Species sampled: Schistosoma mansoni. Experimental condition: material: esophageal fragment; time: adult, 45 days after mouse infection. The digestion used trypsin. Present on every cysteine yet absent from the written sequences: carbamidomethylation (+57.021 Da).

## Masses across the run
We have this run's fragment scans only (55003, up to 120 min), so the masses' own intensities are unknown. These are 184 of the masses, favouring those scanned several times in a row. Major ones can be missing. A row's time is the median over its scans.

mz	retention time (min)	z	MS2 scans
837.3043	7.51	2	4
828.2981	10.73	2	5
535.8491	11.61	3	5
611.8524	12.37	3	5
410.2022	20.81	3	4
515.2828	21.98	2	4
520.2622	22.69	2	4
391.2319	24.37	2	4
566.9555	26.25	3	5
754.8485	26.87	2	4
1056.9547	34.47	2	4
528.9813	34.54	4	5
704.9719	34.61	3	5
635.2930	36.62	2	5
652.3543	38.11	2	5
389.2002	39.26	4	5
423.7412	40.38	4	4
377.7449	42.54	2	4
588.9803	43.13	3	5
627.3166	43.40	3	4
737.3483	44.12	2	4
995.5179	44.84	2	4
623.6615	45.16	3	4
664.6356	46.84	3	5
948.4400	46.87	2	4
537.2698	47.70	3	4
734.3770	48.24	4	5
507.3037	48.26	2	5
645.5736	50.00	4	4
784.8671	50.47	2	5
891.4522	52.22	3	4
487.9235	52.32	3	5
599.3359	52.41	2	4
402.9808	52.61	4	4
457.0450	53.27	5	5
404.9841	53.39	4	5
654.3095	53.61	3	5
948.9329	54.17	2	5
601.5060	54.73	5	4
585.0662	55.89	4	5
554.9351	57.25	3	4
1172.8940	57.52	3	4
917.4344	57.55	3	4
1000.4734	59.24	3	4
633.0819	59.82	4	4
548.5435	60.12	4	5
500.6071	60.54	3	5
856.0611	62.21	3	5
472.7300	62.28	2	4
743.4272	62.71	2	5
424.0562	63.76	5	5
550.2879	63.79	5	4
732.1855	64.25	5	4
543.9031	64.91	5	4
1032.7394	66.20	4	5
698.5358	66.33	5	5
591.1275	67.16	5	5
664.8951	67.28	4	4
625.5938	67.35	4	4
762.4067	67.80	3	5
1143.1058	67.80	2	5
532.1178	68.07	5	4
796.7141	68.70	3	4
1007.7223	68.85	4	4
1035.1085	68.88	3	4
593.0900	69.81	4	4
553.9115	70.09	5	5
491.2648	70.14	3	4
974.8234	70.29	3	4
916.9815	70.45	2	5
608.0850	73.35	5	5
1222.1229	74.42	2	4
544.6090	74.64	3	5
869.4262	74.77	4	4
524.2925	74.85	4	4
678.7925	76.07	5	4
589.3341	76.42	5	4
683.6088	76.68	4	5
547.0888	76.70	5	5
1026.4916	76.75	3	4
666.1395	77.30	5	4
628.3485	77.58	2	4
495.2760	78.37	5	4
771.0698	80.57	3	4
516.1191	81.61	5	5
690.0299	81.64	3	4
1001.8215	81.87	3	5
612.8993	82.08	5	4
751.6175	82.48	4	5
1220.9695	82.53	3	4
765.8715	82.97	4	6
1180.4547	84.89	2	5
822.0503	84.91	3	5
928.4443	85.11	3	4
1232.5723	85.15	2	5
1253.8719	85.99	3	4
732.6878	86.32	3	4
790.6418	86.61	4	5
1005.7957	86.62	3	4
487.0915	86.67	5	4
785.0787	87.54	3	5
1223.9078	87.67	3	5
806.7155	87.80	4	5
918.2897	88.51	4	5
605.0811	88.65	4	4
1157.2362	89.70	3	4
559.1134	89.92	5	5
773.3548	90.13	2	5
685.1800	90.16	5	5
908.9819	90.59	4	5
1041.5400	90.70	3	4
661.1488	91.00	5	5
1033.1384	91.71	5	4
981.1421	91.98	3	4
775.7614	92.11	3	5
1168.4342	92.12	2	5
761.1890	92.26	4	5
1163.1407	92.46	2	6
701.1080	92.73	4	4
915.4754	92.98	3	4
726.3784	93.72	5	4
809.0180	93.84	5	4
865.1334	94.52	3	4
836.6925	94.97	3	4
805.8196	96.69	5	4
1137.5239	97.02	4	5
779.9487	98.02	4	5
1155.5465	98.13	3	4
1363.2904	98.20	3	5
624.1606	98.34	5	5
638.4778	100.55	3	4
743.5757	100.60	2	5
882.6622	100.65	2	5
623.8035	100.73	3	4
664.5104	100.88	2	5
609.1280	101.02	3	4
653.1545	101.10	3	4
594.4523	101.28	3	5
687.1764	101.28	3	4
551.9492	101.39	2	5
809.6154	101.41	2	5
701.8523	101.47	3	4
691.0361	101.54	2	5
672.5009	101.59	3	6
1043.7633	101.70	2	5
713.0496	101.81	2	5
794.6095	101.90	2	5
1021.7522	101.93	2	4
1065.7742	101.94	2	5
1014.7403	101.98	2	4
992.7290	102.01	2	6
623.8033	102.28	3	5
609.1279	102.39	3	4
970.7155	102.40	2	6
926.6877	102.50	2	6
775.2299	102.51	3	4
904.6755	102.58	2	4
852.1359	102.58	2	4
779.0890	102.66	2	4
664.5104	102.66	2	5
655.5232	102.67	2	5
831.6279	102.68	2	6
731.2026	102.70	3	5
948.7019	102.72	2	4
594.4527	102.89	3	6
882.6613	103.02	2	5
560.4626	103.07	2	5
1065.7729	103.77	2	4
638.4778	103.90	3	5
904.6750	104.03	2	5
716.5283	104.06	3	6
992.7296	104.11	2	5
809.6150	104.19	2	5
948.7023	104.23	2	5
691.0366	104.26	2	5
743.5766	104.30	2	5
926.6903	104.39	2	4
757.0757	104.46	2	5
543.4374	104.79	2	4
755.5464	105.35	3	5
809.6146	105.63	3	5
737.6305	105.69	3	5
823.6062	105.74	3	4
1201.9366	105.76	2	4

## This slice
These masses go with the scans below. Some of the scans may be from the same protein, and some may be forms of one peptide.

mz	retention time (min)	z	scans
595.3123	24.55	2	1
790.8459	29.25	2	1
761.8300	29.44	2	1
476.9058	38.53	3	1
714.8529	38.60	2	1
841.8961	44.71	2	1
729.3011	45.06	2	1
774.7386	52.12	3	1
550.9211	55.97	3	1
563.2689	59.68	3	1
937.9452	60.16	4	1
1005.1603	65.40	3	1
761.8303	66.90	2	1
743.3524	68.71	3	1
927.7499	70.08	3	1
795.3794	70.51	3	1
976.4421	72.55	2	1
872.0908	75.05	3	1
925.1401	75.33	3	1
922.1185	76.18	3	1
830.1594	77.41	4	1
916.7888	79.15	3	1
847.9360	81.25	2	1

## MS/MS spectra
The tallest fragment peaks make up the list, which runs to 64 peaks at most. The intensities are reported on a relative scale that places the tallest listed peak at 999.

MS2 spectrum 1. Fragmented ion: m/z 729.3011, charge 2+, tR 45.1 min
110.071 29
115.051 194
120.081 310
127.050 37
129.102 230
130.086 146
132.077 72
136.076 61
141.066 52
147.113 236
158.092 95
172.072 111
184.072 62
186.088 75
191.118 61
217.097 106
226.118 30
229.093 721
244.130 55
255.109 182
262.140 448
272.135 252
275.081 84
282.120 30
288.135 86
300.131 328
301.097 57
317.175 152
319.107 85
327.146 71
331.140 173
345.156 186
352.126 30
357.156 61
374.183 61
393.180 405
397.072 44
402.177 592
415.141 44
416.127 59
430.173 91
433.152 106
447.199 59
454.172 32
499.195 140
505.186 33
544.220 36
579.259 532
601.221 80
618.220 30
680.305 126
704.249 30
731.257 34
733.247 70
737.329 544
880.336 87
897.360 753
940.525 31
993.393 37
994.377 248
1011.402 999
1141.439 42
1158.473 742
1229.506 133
Peak labels:
115.05 → b2
120.08 → imm F
129.10 → y1-H2O
130.09 → y1-NH3
147.11 → y1
158.09 → NA-CO internal
172.07 → GN internal
186.09 → NA internal
229.09 → b3
244.13 → y2-H2O
262.14 → y2
272.14 → a4
275.08 → NC internal
282.12 → b4-H2O
288.14 → TW internal
300.13 → b4
301.10 → CGT-H2O internal
319.11 → CGT internal
327.15 → GTW-H2O internal
345.16 → GTW internal
393.18 → y3
430.17 → b5-NH3
433.15 → WMD internal
447.20 → b5
505.19 → CGTW internal
544.22 → b6-NH3
579.26 → y4
680.31 → y5
704.25 → b7-NH3
737.33 → y6
880.34 → y7-NH3
897.36 → y7
993.39 → y8-H2O
994.38 → y8-NH3
1011.40 → y8
1141.44 → y9-NH3
1158.47 → y9
1229.51 → y10
Peptide call: GGNAFNCGTWMDK [near certain]

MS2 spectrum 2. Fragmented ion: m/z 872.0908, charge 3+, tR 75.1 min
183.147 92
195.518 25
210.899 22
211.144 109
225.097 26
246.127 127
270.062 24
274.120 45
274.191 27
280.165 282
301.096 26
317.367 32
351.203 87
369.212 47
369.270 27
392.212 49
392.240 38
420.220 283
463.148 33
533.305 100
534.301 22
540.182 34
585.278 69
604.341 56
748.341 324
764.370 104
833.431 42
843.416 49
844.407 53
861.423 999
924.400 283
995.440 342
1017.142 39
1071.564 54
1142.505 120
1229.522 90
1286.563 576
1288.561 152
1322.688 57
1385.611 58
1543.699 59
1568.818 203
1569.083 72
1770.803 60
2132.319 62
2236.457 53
Peak labels:
183.15 → LP-CO internal
211.14 → LP internal
225.10 → b2
369.21 → PLSA internal
420.22 → y4
533.31 → y5
585.28 → b5
604.34 → y6
748.34 → b6
764.37 → y7
833.43 → a7
843.42 → b7-H2O
844.41 → b7-NH3
861.42 → b7
924.40 → y8
995.44 → y9
1071.56 → b9
1142.51 → y10
1286.56 → y12
1385.61 → y13
1543.70 → y15
Peptide call: HSVFNYLPLSAVGSFACCAIGSTR [near certain]

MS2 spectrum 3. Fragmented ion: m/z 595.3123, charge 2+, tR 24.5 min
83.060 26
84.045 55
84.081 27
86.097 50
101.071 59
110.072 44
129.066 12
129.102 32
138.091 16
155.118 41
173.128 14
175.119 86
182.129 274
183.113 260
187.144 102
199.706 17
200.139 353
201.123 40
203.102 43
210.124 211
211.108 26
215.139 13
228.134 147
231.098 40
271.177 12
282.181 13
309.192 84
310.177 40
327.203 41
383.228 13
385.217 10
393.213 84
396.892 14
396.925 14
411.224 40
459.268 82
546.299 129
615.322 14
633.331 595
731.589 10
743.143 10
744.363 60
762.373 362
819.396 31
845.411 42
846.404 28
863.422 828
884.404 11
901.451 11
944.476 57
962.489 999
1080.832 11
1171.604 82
Peak labels:
84.05 → imm E-H2O
86.10 → imm L/I
101.07 → a1
173.13 → VT-CO internal
175.12 → y1
183.11 → VT-H2O internal
200.14 → a2
201.12 → VT internal
203.10 → TE-CO internal
210.12 → b2-H2O
211.11 → b2-NH3
228.13 → b2
231.10 → TE internal
271.18 → y2-NH3
309.19 → b3-H2O
310.18 → b3-NH3
327.20 → b3
385.22 → y3-NH3
411.22 → b4-NH3
459.27 → y4
546.30 → y5
615.32 → y6-H2O
633.33 → y6
744.36 → y7-H2O
762.37 → y7
845.41 → y8-H2O
863.42 → y8
884.40 → b9-H2O
944.48 → y9-H2O
962.49 → y9
Peptide call: QVVTESSGNIR [near certain]

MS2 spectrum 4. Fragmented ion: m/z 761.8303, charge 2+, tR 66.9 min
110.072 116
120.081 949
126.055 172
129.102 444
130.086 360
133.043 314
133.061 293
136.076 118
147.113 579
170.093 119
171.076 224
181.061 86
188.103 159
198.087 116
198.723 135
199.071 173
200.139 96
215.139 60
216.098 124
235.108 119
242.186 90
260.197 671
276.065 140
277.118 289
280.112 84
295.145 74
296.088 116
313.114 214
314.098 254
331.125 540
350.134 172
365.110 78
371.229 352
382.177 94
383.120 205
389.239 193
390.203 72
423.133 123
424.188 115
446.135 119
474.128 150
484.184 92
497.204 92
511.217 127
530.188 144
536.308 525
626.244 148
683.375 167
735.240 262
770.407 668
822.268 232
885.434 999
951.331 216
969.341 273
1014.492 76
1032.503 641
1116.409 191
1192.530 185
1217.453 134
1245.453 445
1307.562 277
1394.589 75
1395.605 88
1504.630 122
Peak labels:
120.08 → imm F
129.10 → y1-H2O
130.09 → y1-NH3
133.04 → imm C(cam)
147.11 → y1
188.10 → a2
198.09 → b2-H2O
199.07 → b2-NH3
216.10 → b2
235.11 → SF internal
242.19 → y2-H2O
260.20 → y2
276.07 → DC internal
277.12 → FE internal
295.15 → FF internal
313.11 → b3-H2O
314.10 → b3-NH3
331.13 → b3
350.13 → FDS internal
371.23 → y3-H2O
382.18 → SFF internal
389.24 → y3
390.20 → FEL internal
423.13 → DCF internal
424.19 → FFE internal
474.13 → b4-NH3
497.20 → FDSF internal
511.22 → SFFE internal
536.31 → y4
683.38 → y5
735.24 → b6-H2O
770.41 → y6
822.27 → b7-H2O
885.43 → y7
969.34 → b8-H2O
1014.49 → y8-H2O
1032.50 → y8
1116.41 → b9-H2O
1192.53 → y9
1245.45 → b10-H2O
1307.56 → y10
1394.59 → y11
Peptide call: QSDCFDSFFELK [near certain]

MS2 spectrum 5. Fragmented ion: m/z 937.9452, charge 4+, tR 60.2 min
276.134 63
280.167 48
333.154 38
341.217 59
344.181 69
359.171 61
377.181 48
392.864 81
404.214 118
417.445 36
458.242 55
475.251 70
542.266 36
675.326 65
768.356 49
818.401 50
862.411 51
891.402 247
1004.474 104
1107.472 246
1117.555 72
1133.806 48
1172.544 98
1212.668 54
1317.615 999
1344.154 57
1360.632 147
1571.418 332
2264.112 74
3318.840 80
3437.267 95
Peak labels:
276.13 → b3
359.17 → b4-H2O
377.18 → b4
404.21 → y4
458.24 → b5-H2O
475.25 → y5
675.33 → y7
891.40 → y9
1004.47 → y28(3+)
1107.47 → y11
1317.62 → y13
Peptide call: FGATVDFSIACHEIVGKNENELPLSESEAEAAGEK [very likely]

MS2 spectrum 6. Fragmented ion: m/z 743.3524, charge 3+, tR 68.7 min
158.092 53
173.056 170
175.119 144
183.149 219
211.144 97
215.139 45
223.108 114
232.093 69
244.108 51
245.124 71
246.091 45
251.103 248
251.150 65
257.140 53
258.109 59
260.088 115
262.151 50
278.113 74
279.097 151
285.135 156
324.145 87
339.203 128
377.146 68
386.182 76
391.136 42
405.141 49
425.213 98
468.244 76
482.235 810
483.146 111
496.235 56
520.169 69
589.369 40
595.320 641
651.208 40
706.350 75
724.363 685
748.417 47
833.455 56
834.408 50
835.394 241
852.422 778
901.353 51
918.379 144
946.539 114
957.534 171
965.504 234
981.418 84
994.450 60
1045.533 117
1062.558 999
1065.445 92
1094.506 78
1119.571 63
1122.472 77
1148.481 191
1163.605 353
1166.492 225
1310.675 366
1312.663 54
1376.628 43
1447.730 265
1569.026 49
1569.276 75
Peak labels:
158.09 → y1-NH3
173.06 → b2
175.12 → y1
183.15 → PL-CO internal
211.14 → PL internal
223.11 → SY-CO internal
232.09 → a3
245.12 → y2-NH3
246.09 → NM internal
251.10 → SY internal
251.15 → IH internal
257.14 → HF-CO internal
258.11 → QE internal
260.09 → b3
262.15 → y2
278.11 → YN internal
285.14 → HF internal
339.20 → PLQ internal
386.18 → HFT internal
405.14 → b4-H2O
425.21 → y3
468.24 → PLQE internal
482.24 → y4
496.24 → NMIH internal
520.17 → b5-NH3
595.32 → y5
651.21 → b6-NH3
706.35 → y6-H2O
724.36 → y6
834.41 → y7-H2O
835.39 → y7-NH3
852.42 → y7
901.35 → b8-NH3
918.38 → b8
965.50 → y8
1045.53 → y9-NH3
1062.56 → y9
1065.45 → b9
1148.48 → b10-H2O
1163.61 → y10
1166.49 → b10
1310.68 → y11
1376.63 → b12
1447.73 → y12
Peptide call: N[+0.9840]GSYNMIHFTPLQELGYSR [very likely]

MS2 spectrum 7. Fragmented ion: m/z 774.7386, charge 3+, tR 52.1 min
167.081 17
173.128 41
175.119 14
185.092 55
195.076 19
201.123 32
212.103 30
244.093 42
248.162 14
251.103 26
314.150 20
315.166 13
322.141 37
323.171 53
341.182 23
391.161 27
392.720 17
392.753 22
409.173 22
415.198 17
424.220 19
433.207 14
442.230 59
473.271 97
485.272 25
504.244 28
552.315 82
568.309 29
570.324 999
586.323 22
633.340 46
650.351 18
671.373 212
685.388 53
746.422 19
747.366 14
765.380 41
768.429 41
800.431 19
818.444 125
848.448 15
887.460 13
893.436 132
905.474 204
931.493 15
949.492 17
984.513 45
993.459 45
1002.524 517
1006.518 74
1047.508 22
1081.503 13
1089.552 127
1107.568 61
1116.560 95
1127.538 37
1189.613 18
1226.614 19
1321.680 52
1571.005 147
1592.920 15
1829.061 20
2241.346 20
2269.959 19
Peak labels:
167.08 → PS-H2O internal
173.13 → SL-CO internal
185.09 → PS internal
201.12 → SL internal
212.10 → NP internal
244.09 → DQ internal
248.16 → y2
251.10 → YS internal
315.17 → TVN internal
322.14 → b3
323.17 → PPGA internal
391.16 → b4-H2O
409.17 → b4
424.22 → PPGAT internal
433.21 → PSFT internal
473.27 → y5
485.27 → LKDQ internal
504.24 → b5-H2O
552.32 → y6-H2O
570.32 → y6
650.35 → b6
671.37 → y7
747.37 → b7-H2O
765.38 → b7
800.43 → y8-H2O
818.44 → y8
887.46 → y9-H2O
893.44 → b8
905.47 → y9
984.51 → y10-H2O
1002.52 → y10
1006.52 → b9
1089.55 → b10-H2O
1107.57 → b10
1116.56 → y11
1189.61 → b11-NH3
Peptide call: SAYSLKDQLTVNPSFTPPGATK [near certain]

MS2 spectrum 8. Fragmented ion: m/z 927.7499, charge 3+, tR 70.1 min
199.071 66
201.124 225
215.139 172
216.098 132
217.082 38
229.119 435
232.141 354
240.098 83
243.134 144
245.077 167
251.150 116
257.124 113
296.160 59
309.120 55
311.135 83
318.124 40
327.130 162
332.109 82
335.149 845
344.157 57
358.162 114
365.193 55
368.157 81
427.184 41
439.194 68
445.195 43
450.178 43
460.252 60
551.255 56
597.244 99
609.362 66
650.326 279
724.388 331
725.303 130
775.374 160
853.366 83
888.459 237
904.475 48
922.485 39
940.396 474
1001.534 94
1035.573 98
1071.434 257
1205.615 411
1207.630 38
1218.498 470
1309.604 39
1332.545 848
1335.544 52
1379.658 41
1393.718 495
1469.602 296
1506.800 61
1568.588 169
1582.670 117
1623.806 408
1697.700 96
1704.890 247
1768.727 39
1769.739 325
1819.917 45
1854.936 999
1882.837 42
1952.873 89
Peak labels:
201.12 → a2
216.10 → SQ internal
217.08 → y3-NH3(2+)
229.12 → b2
245.08 → DE internal
251.15 → LH internal
257.12 → QQ internal
318.12 → y2-NH3
332.11 → DES internal
335.15 → y2
344.16 → SQQ internal
358.16 → b3
365.19 → LHN internal
427.18 → y6(2+)
445.20 → b4
450.18 → y3
597.24 → y4
725.30 → y5
853.37 → y6
940.40 → y7
1071.43 → y8
1218.50 → y9
1332.55 → y10
1469.60 → y11
1582.67 → y12
1697.70 → y13
1952.87 → y16
Peptide call: LDESQQQAIADLHNFMSQQFDCR [near certain]
Further peaks fit a co-eluting peptide: EILPPTSIIDPTLPTGHIIWEGGAQK, charge 3, m/z 928.51; its peaks: b2 243.13, y5 460.25, y7 775.37, y8 888.46, y9 1001.53, y13 1393.72, y14 1506.80

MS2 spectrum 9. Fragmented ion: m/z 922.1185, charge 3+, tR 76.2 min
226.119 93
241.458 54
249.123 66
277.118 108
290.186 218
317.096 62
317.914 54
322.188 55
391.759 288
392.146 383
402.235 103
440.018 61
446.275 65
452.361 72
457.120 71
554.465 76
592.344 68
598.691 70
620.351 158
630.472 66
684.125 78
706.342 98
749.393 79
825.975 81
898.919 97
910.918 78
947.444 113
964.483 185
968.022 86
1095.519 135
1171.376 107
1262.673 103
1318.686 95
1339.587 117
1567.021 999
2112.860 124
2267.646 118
Peak labels:
322.19 → y2
620.35 → y5
749.39 → y6
947.44 → y8-NH3
964.48 → y8
1095.52 → y9
1262.67 → b10
1339.59 → y11
Peptide call: M[+15.9949]KQEVLQYLLYDEMNTEGQLFR [very likely]

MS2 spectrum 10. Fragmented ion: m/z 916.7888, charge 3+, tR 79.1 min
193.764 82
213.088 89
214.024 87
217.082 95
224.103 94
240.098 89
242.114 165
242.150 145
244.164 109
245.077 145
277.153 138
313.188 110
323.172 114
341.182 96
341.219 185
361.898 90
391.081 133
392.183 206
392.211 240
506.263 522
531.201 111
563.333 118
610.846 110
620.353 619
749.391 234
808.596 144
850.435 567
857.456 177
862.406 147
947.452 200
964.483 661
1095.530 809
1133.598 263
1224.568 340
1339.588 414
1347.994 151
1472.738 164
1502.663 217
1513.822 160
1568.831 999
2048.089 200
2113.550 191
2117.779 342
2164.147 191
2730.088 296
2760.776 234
Compared with scan 9, this peptide measures about 15.99 Da lighter. Shared peaks include that scan's y5, y6, y8, y9 and y11.
Peak labels:
217.08 → DE-CO internal
242.15 → LQ internal
245.08 → DE internal
277.15 → YL internal
341.22 → VLQ internal
392.18 → LYD internal
563.33 → y4
620.35 → y5
749.39 → y6
850.44 → y7
857.46 → b7
947.45 → y8-NH3
964.48 → y8
1095.53 → y9
1133.60 → b9
1224.57 → y10
1339.59 → y11
1502.66 → y12
Peptide call: MKQEVLQYLLYDEMNTEGQLFR [near certain]

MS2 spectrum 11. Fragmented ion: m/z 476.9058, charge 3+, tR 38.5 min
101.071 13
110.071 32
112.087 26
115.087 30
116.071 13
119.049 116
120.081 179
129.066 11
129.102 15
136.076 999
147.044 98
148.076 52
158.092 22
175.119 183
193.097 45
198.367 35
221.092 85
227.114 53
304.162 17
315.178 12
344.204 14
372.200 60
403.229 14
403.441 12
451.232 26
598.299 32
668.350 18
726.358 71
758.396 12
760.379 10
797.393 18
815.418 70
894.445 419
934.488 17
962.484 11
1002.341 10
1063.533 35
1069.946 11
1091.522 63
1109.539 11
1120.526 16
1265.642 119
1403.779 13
Peak labels:
101.07 → GA-CO internal
112.09 → imm R-NH3
120.08 → imm F
129.07 → GA internal
136.08 → imm Y
158.09 → y1-NH3
175.12 → y1
193.10 → a2
221.09 → b2
304.16 → y2
315.18 → ASR internal
372.20 → GASR internal
451.23 → y3
598.30 → y4
726.36 → y6
760.38 → b8
797.39 → y7
894.45 → y8
1265.64 → y12
Peptide call: YGASRPAGAFFER [near certain]

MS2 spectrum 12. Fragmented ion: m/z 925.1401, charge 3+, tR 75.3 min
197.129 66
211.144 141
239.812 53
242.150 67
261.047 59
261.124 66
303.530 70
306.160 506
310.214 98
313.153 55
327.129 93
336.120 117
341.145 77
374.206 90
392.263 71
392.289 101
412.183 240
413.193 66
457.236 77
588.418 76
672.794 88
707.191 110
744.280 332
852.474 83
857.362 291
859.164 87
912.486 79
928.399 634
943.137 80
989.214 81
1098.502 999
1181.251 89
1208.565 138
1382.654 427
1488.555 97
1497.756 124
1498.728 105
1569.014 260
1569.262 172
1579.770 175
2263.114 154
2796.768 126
Peak labels:
197.13 → PV internal
211.14 → PI internal
242.15 → IQ internal
306.16 → y2
310.21 → PIV internal
313.15 → NTP internal
341.15 → b4-H2O
412.18 → b5-H2O
457.24 → IQNT internal
744.28 → y5
852.47 → b9
857.36 → y6
928.40 → y7
1098.50 → y9
1382.65 → y12
Peptide call: AGTEAPIVIQNTPVGNLGLAICYDMR [very likely]

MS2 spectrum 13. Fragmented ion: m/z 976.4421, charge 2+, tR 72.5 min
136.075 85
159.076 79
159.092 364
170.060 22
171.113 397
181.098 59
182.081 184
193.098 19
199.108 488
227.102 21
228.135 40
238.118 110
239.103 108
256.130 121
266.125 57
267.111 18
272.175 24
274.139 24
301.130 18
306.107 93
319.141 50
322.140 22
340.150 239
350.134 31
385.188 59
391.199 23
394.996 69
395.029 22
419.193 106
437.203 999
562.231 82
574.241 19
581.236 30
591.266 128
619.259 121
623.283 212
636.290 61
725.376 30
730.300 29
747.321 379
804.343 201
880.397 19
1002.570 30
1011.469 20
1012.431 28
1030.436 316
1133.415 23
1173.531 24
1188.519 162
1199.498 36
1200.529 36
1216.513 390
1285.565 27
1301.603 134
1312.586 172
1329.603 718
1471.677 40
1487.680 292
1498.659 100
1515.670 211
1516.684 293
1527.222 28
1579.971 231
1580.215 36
Peak labels:
136.08 → imm Y
159.08 → TG internal
159.09 → imm W
171.11 → PT-CO internal
181.10 → PT-H2O internal
182.08 → y1
199.11 → PT internal
227.10 → PE internal
238.12 → PTG-H2O internal
239.10 → y2
256.13 → PTG internal
266.13 → HQ internal
301.13 → b3-H2O
319.14 → b3
322.14 → y3-H2O
340.15 → y3
385.19 → WPT internal
419.19 → y4-H2O
437.20 → y4
591.27 → a5
619.26 → b5
623.28 → y5
730.30 → b6-NH3
747.32 → b6
804.34 → b7
1012.43 → b9-H2O
1030.44 → b9
1188.52 → a10
1199.50 → b10-NH3
1216.51 → b10
1301.60 → a11
1312.59 → b11-NH3
1329.60 → b11
1487.68 → a12
1498.66 → b12-NH3
1515.67 → b12
1516.68 → b12 iso1
Peptide call: GFNYHQGPEWLWPTGY [near certain]

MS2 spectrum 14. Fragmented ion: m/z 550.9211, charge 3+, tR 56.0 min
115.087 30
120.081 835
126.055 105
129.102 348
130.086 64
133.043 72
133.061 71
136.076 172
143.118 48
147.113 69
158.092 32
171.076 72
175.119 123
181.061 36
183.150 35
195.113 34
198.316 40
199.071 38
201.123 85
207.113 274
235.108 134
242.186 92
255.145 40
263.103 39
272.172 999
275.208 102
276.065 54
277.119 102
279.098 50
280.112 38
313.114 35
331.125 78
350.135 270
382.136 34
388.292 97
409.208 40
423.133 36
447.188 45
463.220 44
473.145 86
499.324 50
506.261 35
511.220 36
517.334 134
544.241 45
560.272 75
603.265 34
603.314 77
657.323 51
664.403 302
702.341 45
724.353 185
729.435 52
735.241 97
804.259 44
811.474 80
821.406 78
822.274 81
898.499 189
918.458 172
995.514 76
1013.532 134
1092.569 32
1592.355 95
Relative to scan 4, the neutral mass is about 128.10 Da heavier. Recurring here: scan 4's b3 and y1. Shifted by that mass: that scan's y2 to 388.29 (y3 here), y3 to 517.33 (y4 here), y4 to 664.40 (y5 here), y5 to 811.47 (y6 here), y6 to 898.50 (y7 here).
Peak labels:
120.08 → imm F
129.10 → y1-H2O
130.09 → y1-NH3
133.04 → imm C(cam)
147.11 → y1
199.07 → b2-NH3
275.21 → y2
313.11 → b3-H2O
331.13 → b3
388.29 → y3
423.13 → DCF internal
473.15 → b4-H2O
499.32 → y4-H2O
511.22 → SFFE internal
517.33 → y4
664.40 → y5
735.24 → b6-H2O
811.47 → y6
822.27 → b7-H2O
898.50 → y7
995.51 → y8-H2O
1013.53 → y8
Peptide call: QSDCFDSFFELKK [near certain]
Further peaks fit a co-eluting peptide: AYDIPPPPVDISDPR, charge 3, m/z 551.28; its peaks: y1 175.12, b2 235.11, y2 272.17, b3 350.14, b4 463.22, b5 560.27, b6 657.32, y6 702.34, y10 1092.57

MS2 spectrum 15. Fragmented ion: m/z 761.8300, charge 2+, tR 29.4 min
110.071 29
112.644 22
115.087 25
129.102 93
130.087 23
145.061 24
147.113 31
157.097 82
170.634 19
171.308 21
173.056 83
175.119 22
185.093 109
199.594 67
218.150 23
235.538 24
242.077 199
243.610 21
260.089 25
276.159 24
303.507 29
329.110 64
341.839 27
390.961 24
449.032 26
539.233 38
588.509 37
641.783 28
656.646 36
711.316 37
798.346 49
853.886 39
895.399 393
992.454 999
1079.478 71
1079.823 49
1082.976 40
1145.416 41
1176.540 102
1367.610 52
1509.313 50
Peak labels:
129.10 → y1-H2O
130.09 → y1-NH3
145.06 → a2
147.11 → y1
157.10 → SP-CO internal
173.06 → b2
185.09 → SP internal
242.08 → b3-H2O
260.09 → b3
329.11 → b4-H2O
539.23 → y4
711.32 → y6
798.35 → y7
895.40 → y8
992.45 → y9
1079.48 → y10
1176.54 → y11
Peptide call: DGSSPSPPSTATCMK [near certain]

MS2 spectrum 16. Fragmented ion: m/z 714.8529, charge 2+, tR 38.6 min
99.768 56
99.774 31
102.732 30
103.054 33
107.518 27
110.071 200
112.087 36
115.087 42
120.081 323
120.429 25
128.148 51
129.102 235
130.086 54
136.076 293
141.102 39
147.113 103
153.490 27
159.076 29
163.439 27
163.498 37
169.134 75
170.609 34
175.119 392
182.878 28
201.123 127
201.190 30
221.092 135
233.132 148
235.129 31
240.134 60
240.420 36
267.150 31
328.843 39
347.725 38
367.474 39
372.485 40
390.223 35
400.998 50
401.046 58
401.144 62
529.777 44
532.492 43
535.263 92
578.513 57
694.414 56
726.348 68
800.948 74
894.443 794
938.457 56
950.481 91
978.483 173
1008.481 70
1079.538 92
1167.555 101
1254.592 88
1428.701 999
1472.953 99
Same neutral mass as scan 11, in a different charge state and at about the same time. Shared peaks include that scan's b2, y1 and y8.
Peak labels:
112.09 → imm R-NH3
120.08 → imm F
136.08 → imm Y
175.12 → y1
221.09 → b2
535.26 → b5
894.44 → y8
950.48 → a10
978.48 → b10
1254.59 → b12
1428.70 → prec
Peptide call: YGASRPAGAFFER [very likely]

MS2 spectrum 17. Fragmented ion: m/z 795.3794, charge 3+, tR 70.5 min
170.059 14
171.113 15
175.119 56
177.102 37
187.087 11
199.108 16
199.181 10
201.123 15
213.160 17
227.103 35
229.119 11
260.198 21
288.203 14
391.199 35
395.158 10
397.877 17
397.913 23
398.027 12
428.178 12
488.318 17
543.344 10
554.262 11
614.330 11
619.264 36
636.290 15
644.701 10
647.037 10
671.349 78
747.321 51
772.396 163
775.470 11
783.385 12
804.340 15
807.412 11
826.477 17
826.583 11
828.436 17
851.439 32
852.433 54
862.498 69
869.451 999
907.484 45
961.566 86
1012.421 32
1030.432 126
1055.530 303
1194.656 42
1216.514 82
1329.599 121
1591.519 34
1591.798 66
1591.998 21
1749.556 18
Relative to scan 13, the neutral mass is about 432.25 Da heavier. Shared peaks include scan 13's b5, b6, b7, b9, b10 and b11. Moved by the same mass: scan 13's y1 to 614.33 (y4 here), y2 to 671.35 (y5 here), y3 to 772.40 (y6 here), y4 to 869.45 (y7 here), y5 to 1055.53 (y8 here).
Peak labels:
171.11 → PT-CO internal
175.12 → y1
177.10 → a2
187.09 → b2-H2O
199.11 → PT internal
227.10 → PE internal
288.20 → y2
614.33 → y4
619.26 → b5
671.35 → y5
747.32 → b6
772.40 → y6
804.34 → b7
851.44 → y7-H2O
852.43 → y7-NH3
869.45 → y7
1012.42 → b9-H2O
1030.43 → b9
1055.53 → y8
1216.51 → b10
1329.60 → b11
Peptide call: GFNYHQGPEWLWPTGYYLR [near certain]

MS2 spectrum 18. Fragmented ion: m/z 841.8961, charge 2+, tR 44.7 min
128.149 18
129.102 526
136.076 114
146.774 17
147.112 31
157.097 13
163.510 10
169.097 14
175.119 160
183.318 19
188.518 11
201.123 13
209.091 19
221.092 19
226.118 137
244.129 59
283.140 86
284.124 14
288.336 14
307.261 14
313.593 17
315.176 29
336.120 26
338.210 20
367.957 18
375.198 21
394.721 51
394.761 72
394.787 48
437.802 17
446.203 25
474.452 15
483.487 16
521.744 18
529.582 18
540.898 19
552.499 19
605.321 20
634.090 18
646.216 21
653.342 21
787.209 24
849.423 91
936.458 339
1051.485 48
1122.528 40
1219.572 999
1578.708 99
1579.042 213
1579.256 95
Peak labels:
136.08 → imm Y
169.10 → PA internal
175.12 → y1
221.09 → b2
244.13 → DK internal
284.12 → PAD internal
336.12 → b3
446.20 → b4-H2O
849.42 → y6
936.46 → y7
1051.49 → y8
1122.53 → y9
1219.57 → y10
Peptide call: YGDKPADSPYLWDR [near certain]

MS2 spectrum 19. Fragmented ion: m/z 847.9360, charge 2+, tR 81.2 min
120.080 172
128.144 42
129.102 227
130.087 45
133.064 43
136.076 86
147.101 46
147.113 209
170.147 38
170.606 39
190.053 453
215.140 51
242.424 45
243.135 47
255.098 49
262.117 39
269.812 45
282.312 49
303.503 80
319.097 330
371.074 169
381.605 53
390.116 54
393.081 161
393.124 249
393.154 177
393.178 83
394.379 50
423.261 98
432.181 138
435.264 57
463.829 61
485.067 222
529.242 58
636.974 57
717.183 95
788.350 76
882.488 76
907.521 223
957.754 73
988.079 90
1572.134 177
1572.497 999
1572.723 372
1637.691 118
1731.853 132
Peak labels:
129.10 → y1-H2O
130.09 → y1-NH3
136.08 → imm Y
147.11 → y1
190.05 → b1
255.10 → b2-CH4SO
319.10 → b2
423.26 → y3
432.18 → b3
788.35 → b6
907.52 → y8
Peptide call: [+42.0106]-M[+15.9949]ELENIVANTVYIK [very likely]

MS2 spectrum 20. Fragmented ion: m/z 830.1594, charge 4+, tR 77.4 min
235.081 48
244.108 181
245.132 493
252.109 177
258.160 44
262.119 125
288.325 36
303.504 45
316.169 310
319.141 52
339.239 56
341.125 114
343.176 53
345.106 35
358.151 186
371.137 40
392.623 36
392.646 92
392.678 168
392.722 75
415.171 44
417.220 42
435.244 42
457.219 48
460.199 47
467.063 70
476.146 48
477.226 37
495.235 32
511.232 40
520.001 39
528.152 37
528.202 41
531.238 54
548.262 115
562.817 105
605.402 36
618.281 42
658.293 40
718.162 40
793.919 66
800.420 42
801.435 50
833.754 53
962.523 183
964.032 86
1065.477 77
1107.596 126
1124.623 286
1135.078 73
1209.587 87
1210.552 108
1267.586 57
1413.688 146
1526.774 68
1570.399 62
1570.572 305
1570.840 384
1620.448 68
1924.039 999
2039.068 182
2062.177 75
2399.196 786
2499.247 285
Peak labels:
244.11 → GW internal
245.13 → b2
262.12 → FN internal
316.17 → b3
319.14 → FNG internal
339.24 → PLK internal
343.18 → GWV internal
345.11 → NDD internal
358.15 → NGW internal
457.22 → NGWV internal
476.15 → MNDD internal
531.24 → WVMN internal
562.82 → y9(2+)
962.52 → y16(2+)
1107.60 → y9-NH3
1124.62 → y9
1924.04 → y16
2039.07 → y17
2399.20 → y20
Peptide call: IMAFNGWVMNDDPLKNFAEPSSFVYLRR [toss-up]

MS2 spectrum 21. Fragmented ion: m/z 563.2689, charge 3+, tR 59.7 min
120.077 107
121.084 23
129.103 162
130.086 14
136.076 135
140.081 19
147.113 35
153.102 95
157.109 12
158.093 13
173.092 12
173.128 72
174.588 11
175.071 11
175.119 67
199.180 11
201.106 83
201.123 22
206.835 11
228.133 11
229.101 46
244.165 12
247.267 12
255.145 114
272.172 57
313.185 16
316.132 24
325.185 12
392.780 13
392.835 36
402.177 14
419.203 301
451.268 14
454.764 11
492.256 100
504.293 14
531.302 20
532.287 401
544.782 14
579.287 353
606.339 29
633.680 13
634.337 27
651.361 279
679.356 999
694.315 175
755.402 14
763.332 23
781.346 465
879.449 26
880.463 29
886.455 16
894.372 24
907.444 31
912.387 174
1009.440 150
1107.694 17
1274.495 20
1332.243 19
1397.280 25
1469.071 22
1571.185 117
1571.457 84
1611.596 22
Peak labels:
136.08 → imm Y
157.11 → y1-H2O
158.09 → y1-NH3
175.12 → y1
201.11 → PM-CO internal
229.10 → PM internal
255.15 → y2-NH3
272.17 → y2
316.13 → PMS internal
402.18 → b3-NH3
419.20 → b3
492.26 → y4
504.29 → a4
532.29 → b4
579.29 → y5
651.36 → a5
679.36 → b5
694.32 → y6
763.33 → y7-H2O
781.35 → y7
879.45 → a7
894.37 → y8-H2O
907.44 → b7
912.39 → y8
1009.44 → y9
Peptide call: RFDLFPMSDSGYPR [near certain]

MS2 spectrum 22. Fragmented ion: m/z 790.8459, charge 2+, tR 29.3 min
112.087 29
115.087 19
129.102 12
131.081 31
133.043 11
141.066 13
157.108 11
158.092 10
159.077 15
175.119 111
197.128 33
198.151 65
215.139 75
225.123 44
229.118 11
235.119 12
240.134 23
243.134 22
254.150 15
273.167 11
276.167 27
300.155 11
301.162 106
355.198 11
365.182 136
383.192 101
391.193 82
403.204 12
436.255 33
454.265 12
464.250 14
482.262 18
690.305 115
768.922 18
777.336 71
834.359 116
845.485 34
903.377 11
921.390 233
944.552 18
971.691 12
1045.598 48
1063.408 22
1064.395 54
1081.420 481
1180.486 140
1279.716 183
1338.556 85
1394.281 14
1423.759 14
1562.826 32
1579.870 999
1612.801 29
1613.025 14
Peak labels:
112.09 → imm R-NH3
131.08 → GT-CO internal
133.04 → imm C(cam)
141.07 → GT-H2O internal
157.11 → y1-H2O
158.09 → y1-NH3
159.08 → GT internal
175.12 → y1
215.14 → a2
225.12 → b2-H2O
243.13 → b2
300.16 → b3
383.19 → b4-H2O
391.19 → y3
482.26 → b5-H2O
690.31 → y6
777.34 → y7
834.36 → y8
903.38 → y9-H2O
921.39 → y9
1063.41 → y10-H2O
1064.40 → y10-NH3
1081.42 → y10
1180.49 → y11
1338.56 → y13
Peptide call: ELGTVCSGSPSDTDR [near certain]
Further peaks fit a co-eluting peptide: SGRPHTVLTQINTR, charge 2, m/z 790.44; its peaks: y2 276.17, b3 301.16, y7 845.49, y8 944.55, y9 1045.60, y11 1279.72

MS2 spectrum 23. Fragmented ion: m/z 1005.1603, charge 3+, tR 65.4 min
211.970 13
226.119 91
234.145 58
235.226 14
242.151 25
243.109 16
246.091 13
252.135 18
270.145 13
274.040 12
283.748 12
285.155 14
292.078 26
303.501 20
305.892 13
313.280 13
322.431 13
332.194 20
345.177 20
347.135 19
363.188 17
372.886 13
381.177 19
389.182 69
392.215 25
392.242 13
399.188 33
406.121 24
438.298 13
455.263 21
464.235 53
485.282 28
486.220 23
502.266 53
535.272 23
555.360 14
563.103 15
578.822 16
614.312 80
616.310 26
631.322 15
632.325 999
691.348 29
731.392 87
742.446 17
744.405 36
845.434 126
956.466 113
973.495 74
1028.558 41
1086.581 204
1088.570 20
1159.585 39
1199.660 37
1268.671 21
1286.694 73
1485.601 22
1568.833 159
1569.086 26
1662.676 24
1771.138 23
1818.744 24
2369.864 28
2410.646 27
Peak labels:
226.12 → b2-NH3
234.15 → y2
242.15 → LQ internal
243.11 → QN internal
246.09 → MN internal
252.14 → PAT-H2O internal
270.15 → PAT internal
285.16 → ING internal
292.08 → MC internal
345.18 → y3-H2O
363.19 → y3
389.18 → PQY internal
399.19 → PATE internal
406.12 → CMN internal
455.26 → LQNV internal
464.24 → y4
486.22 → PATES internal
502.27 → PQYI internal
535.27 → y5
614.31 → y6-H2O
616.31 → PQYIN internal
631.32 → b5
632.33 → y6
731.39 → y7
744.41 → b6
845.43 → y8
956.47 → y9-NH3
973.50 → y9
1028.56 → b9
1086.58 → y10
1159.59 → b10
1199.66 → y11
1286.69 → y12
Peptide call: KNPQYINGLMCMNYSILQNVPATESK [near certain]

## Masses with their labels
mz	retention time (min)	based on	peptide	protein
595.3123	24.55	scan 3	QVVTESSGNIR	Glycogen debranching enzyme (A0A3Q0KC14)
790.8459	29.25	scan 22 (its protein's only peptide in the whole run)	ELGTVCSGSPSDTDR	18 kDa Sin3-associated polypeptide (G4M0F3) (rests on one peptide)
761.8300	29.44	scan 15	DGSSPSPPSTATCMK	Glycogen debranching enzyme (A0A3Q0KC14)
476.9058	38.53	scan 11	YGASRPAGAFFER	Glycogen debranching enzyme (A0A3Q0KC14)
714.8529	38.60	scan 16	YGASRPAGAFFER	Glycogen debranching enzyme (A0A3Q0KC14)
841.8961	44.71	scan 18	YGDKPADSPYLWDR	Glycogen debranching enzyme (A0A3Q0KC14)
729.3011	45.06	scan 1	GGNAFNCGTWMDK	Glycogen debranching enzyme (A0A3Q0KC14)
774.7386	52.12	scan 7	SAYSLKDQLTVNPSFTPPGATK	Glycogen debranching enzyme (A0A3Q0KC14)
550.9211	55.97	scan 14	QSDCFDSFFELKK	Glycogen debranching enzyme (A0A3Q0KC14)
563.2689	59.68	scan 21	RFDLFPMSDSGYPR	bis(5'-adenosyl)-triphosphatase (A0A3Q0KKA9)
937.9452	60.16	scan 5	FGATVDFSIACHEIVGKNENELPLSESEAEAAGEK	Glycogen debranching enzyme (A0A3Q0KC14)
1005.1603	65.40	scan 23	KNPQYINGLMCMNYSILQNVPATESK	Glycogen debranching enzyme (A0A3Q0KC14)
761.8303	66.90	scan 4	QSDCFDSFFELK	Glycogen debranching enzyme (A0A3Q0KC14)
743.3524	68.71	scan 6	N[+0.9840]GSYNMIHFTPLQELGYSR	Glycogen debranching enzyme (A0A3Q0KC14)
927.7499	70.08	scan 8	LDESQQQAIADLHNFMSQQFDCR	Glycogen debranching enzyme (A0A3Q0KC14)
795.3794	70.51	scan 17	GFNYHQGPEWLWPTGYYLR	Glycogen debranching enzyme (A0A3Q0KC14)
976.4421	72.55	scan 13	GFNYHQGPEWLWPTGY	Glycogen debranching enzyme (A0A3Q0KC14)
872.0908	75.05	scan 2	HSVFNYLPLSAVGSFACCAIGSTR	Glycogen debranching enzyme (A0A3Q0KC14)
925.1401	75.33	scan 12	AGTEAPIVIQNTPVGNLGLAICYDMR	bis(5'-adenosyl)-triphosphatase (A0A3Q0KKA9)
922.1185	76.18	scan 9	M[+15.9949]KQEVLQYLLYDEMNTEGQLFR	Glycogen debranching enzyme (A0A3Q0KC14)
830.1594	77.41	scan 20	IMAFNGWVMNDDPLKNFAEPSSFVYLRR (uncertain)	Glycogen debranching enzyme (A0A3Q0KC14), if the peptide is right
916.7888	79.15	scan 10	MKQEVLQYLLYDEMNTEGQLFR	Glycogen debranching enzyme (A0A3Q0KC14)
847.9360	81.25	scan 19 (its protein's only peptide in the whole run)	[+42.0106]-M[+15.9949]ELENIVANTVYIK	G protein-coupled receptor kinase (A0A3Q0KKL4) (rests on one peptide)

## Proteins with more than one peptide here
- Scans 1, 2, 3, 4, 5, 6, 7, 8, 9, 10, 11, 13, 14, 15, 16, 17, 18 and 23: 16 peptides of Glycogen debranching enzyme (A0A3Q0KC14). These scans cover residues 1-22, 74-86, 100-114, 133-143, 177-217, 374-408, 530-543, 631-643, 672-695, 824-849, 884-906, 1360-1372 and 1549-1567 of its 1652 residues. Scan 20 may belong here too.
- Scans 12 and 21: 2 peptides of bis(5'-adenosyl)-triphosphatase (A0A3Q0KKA9). These scans cover residues 175-200 and 322-335 of its 489 residues.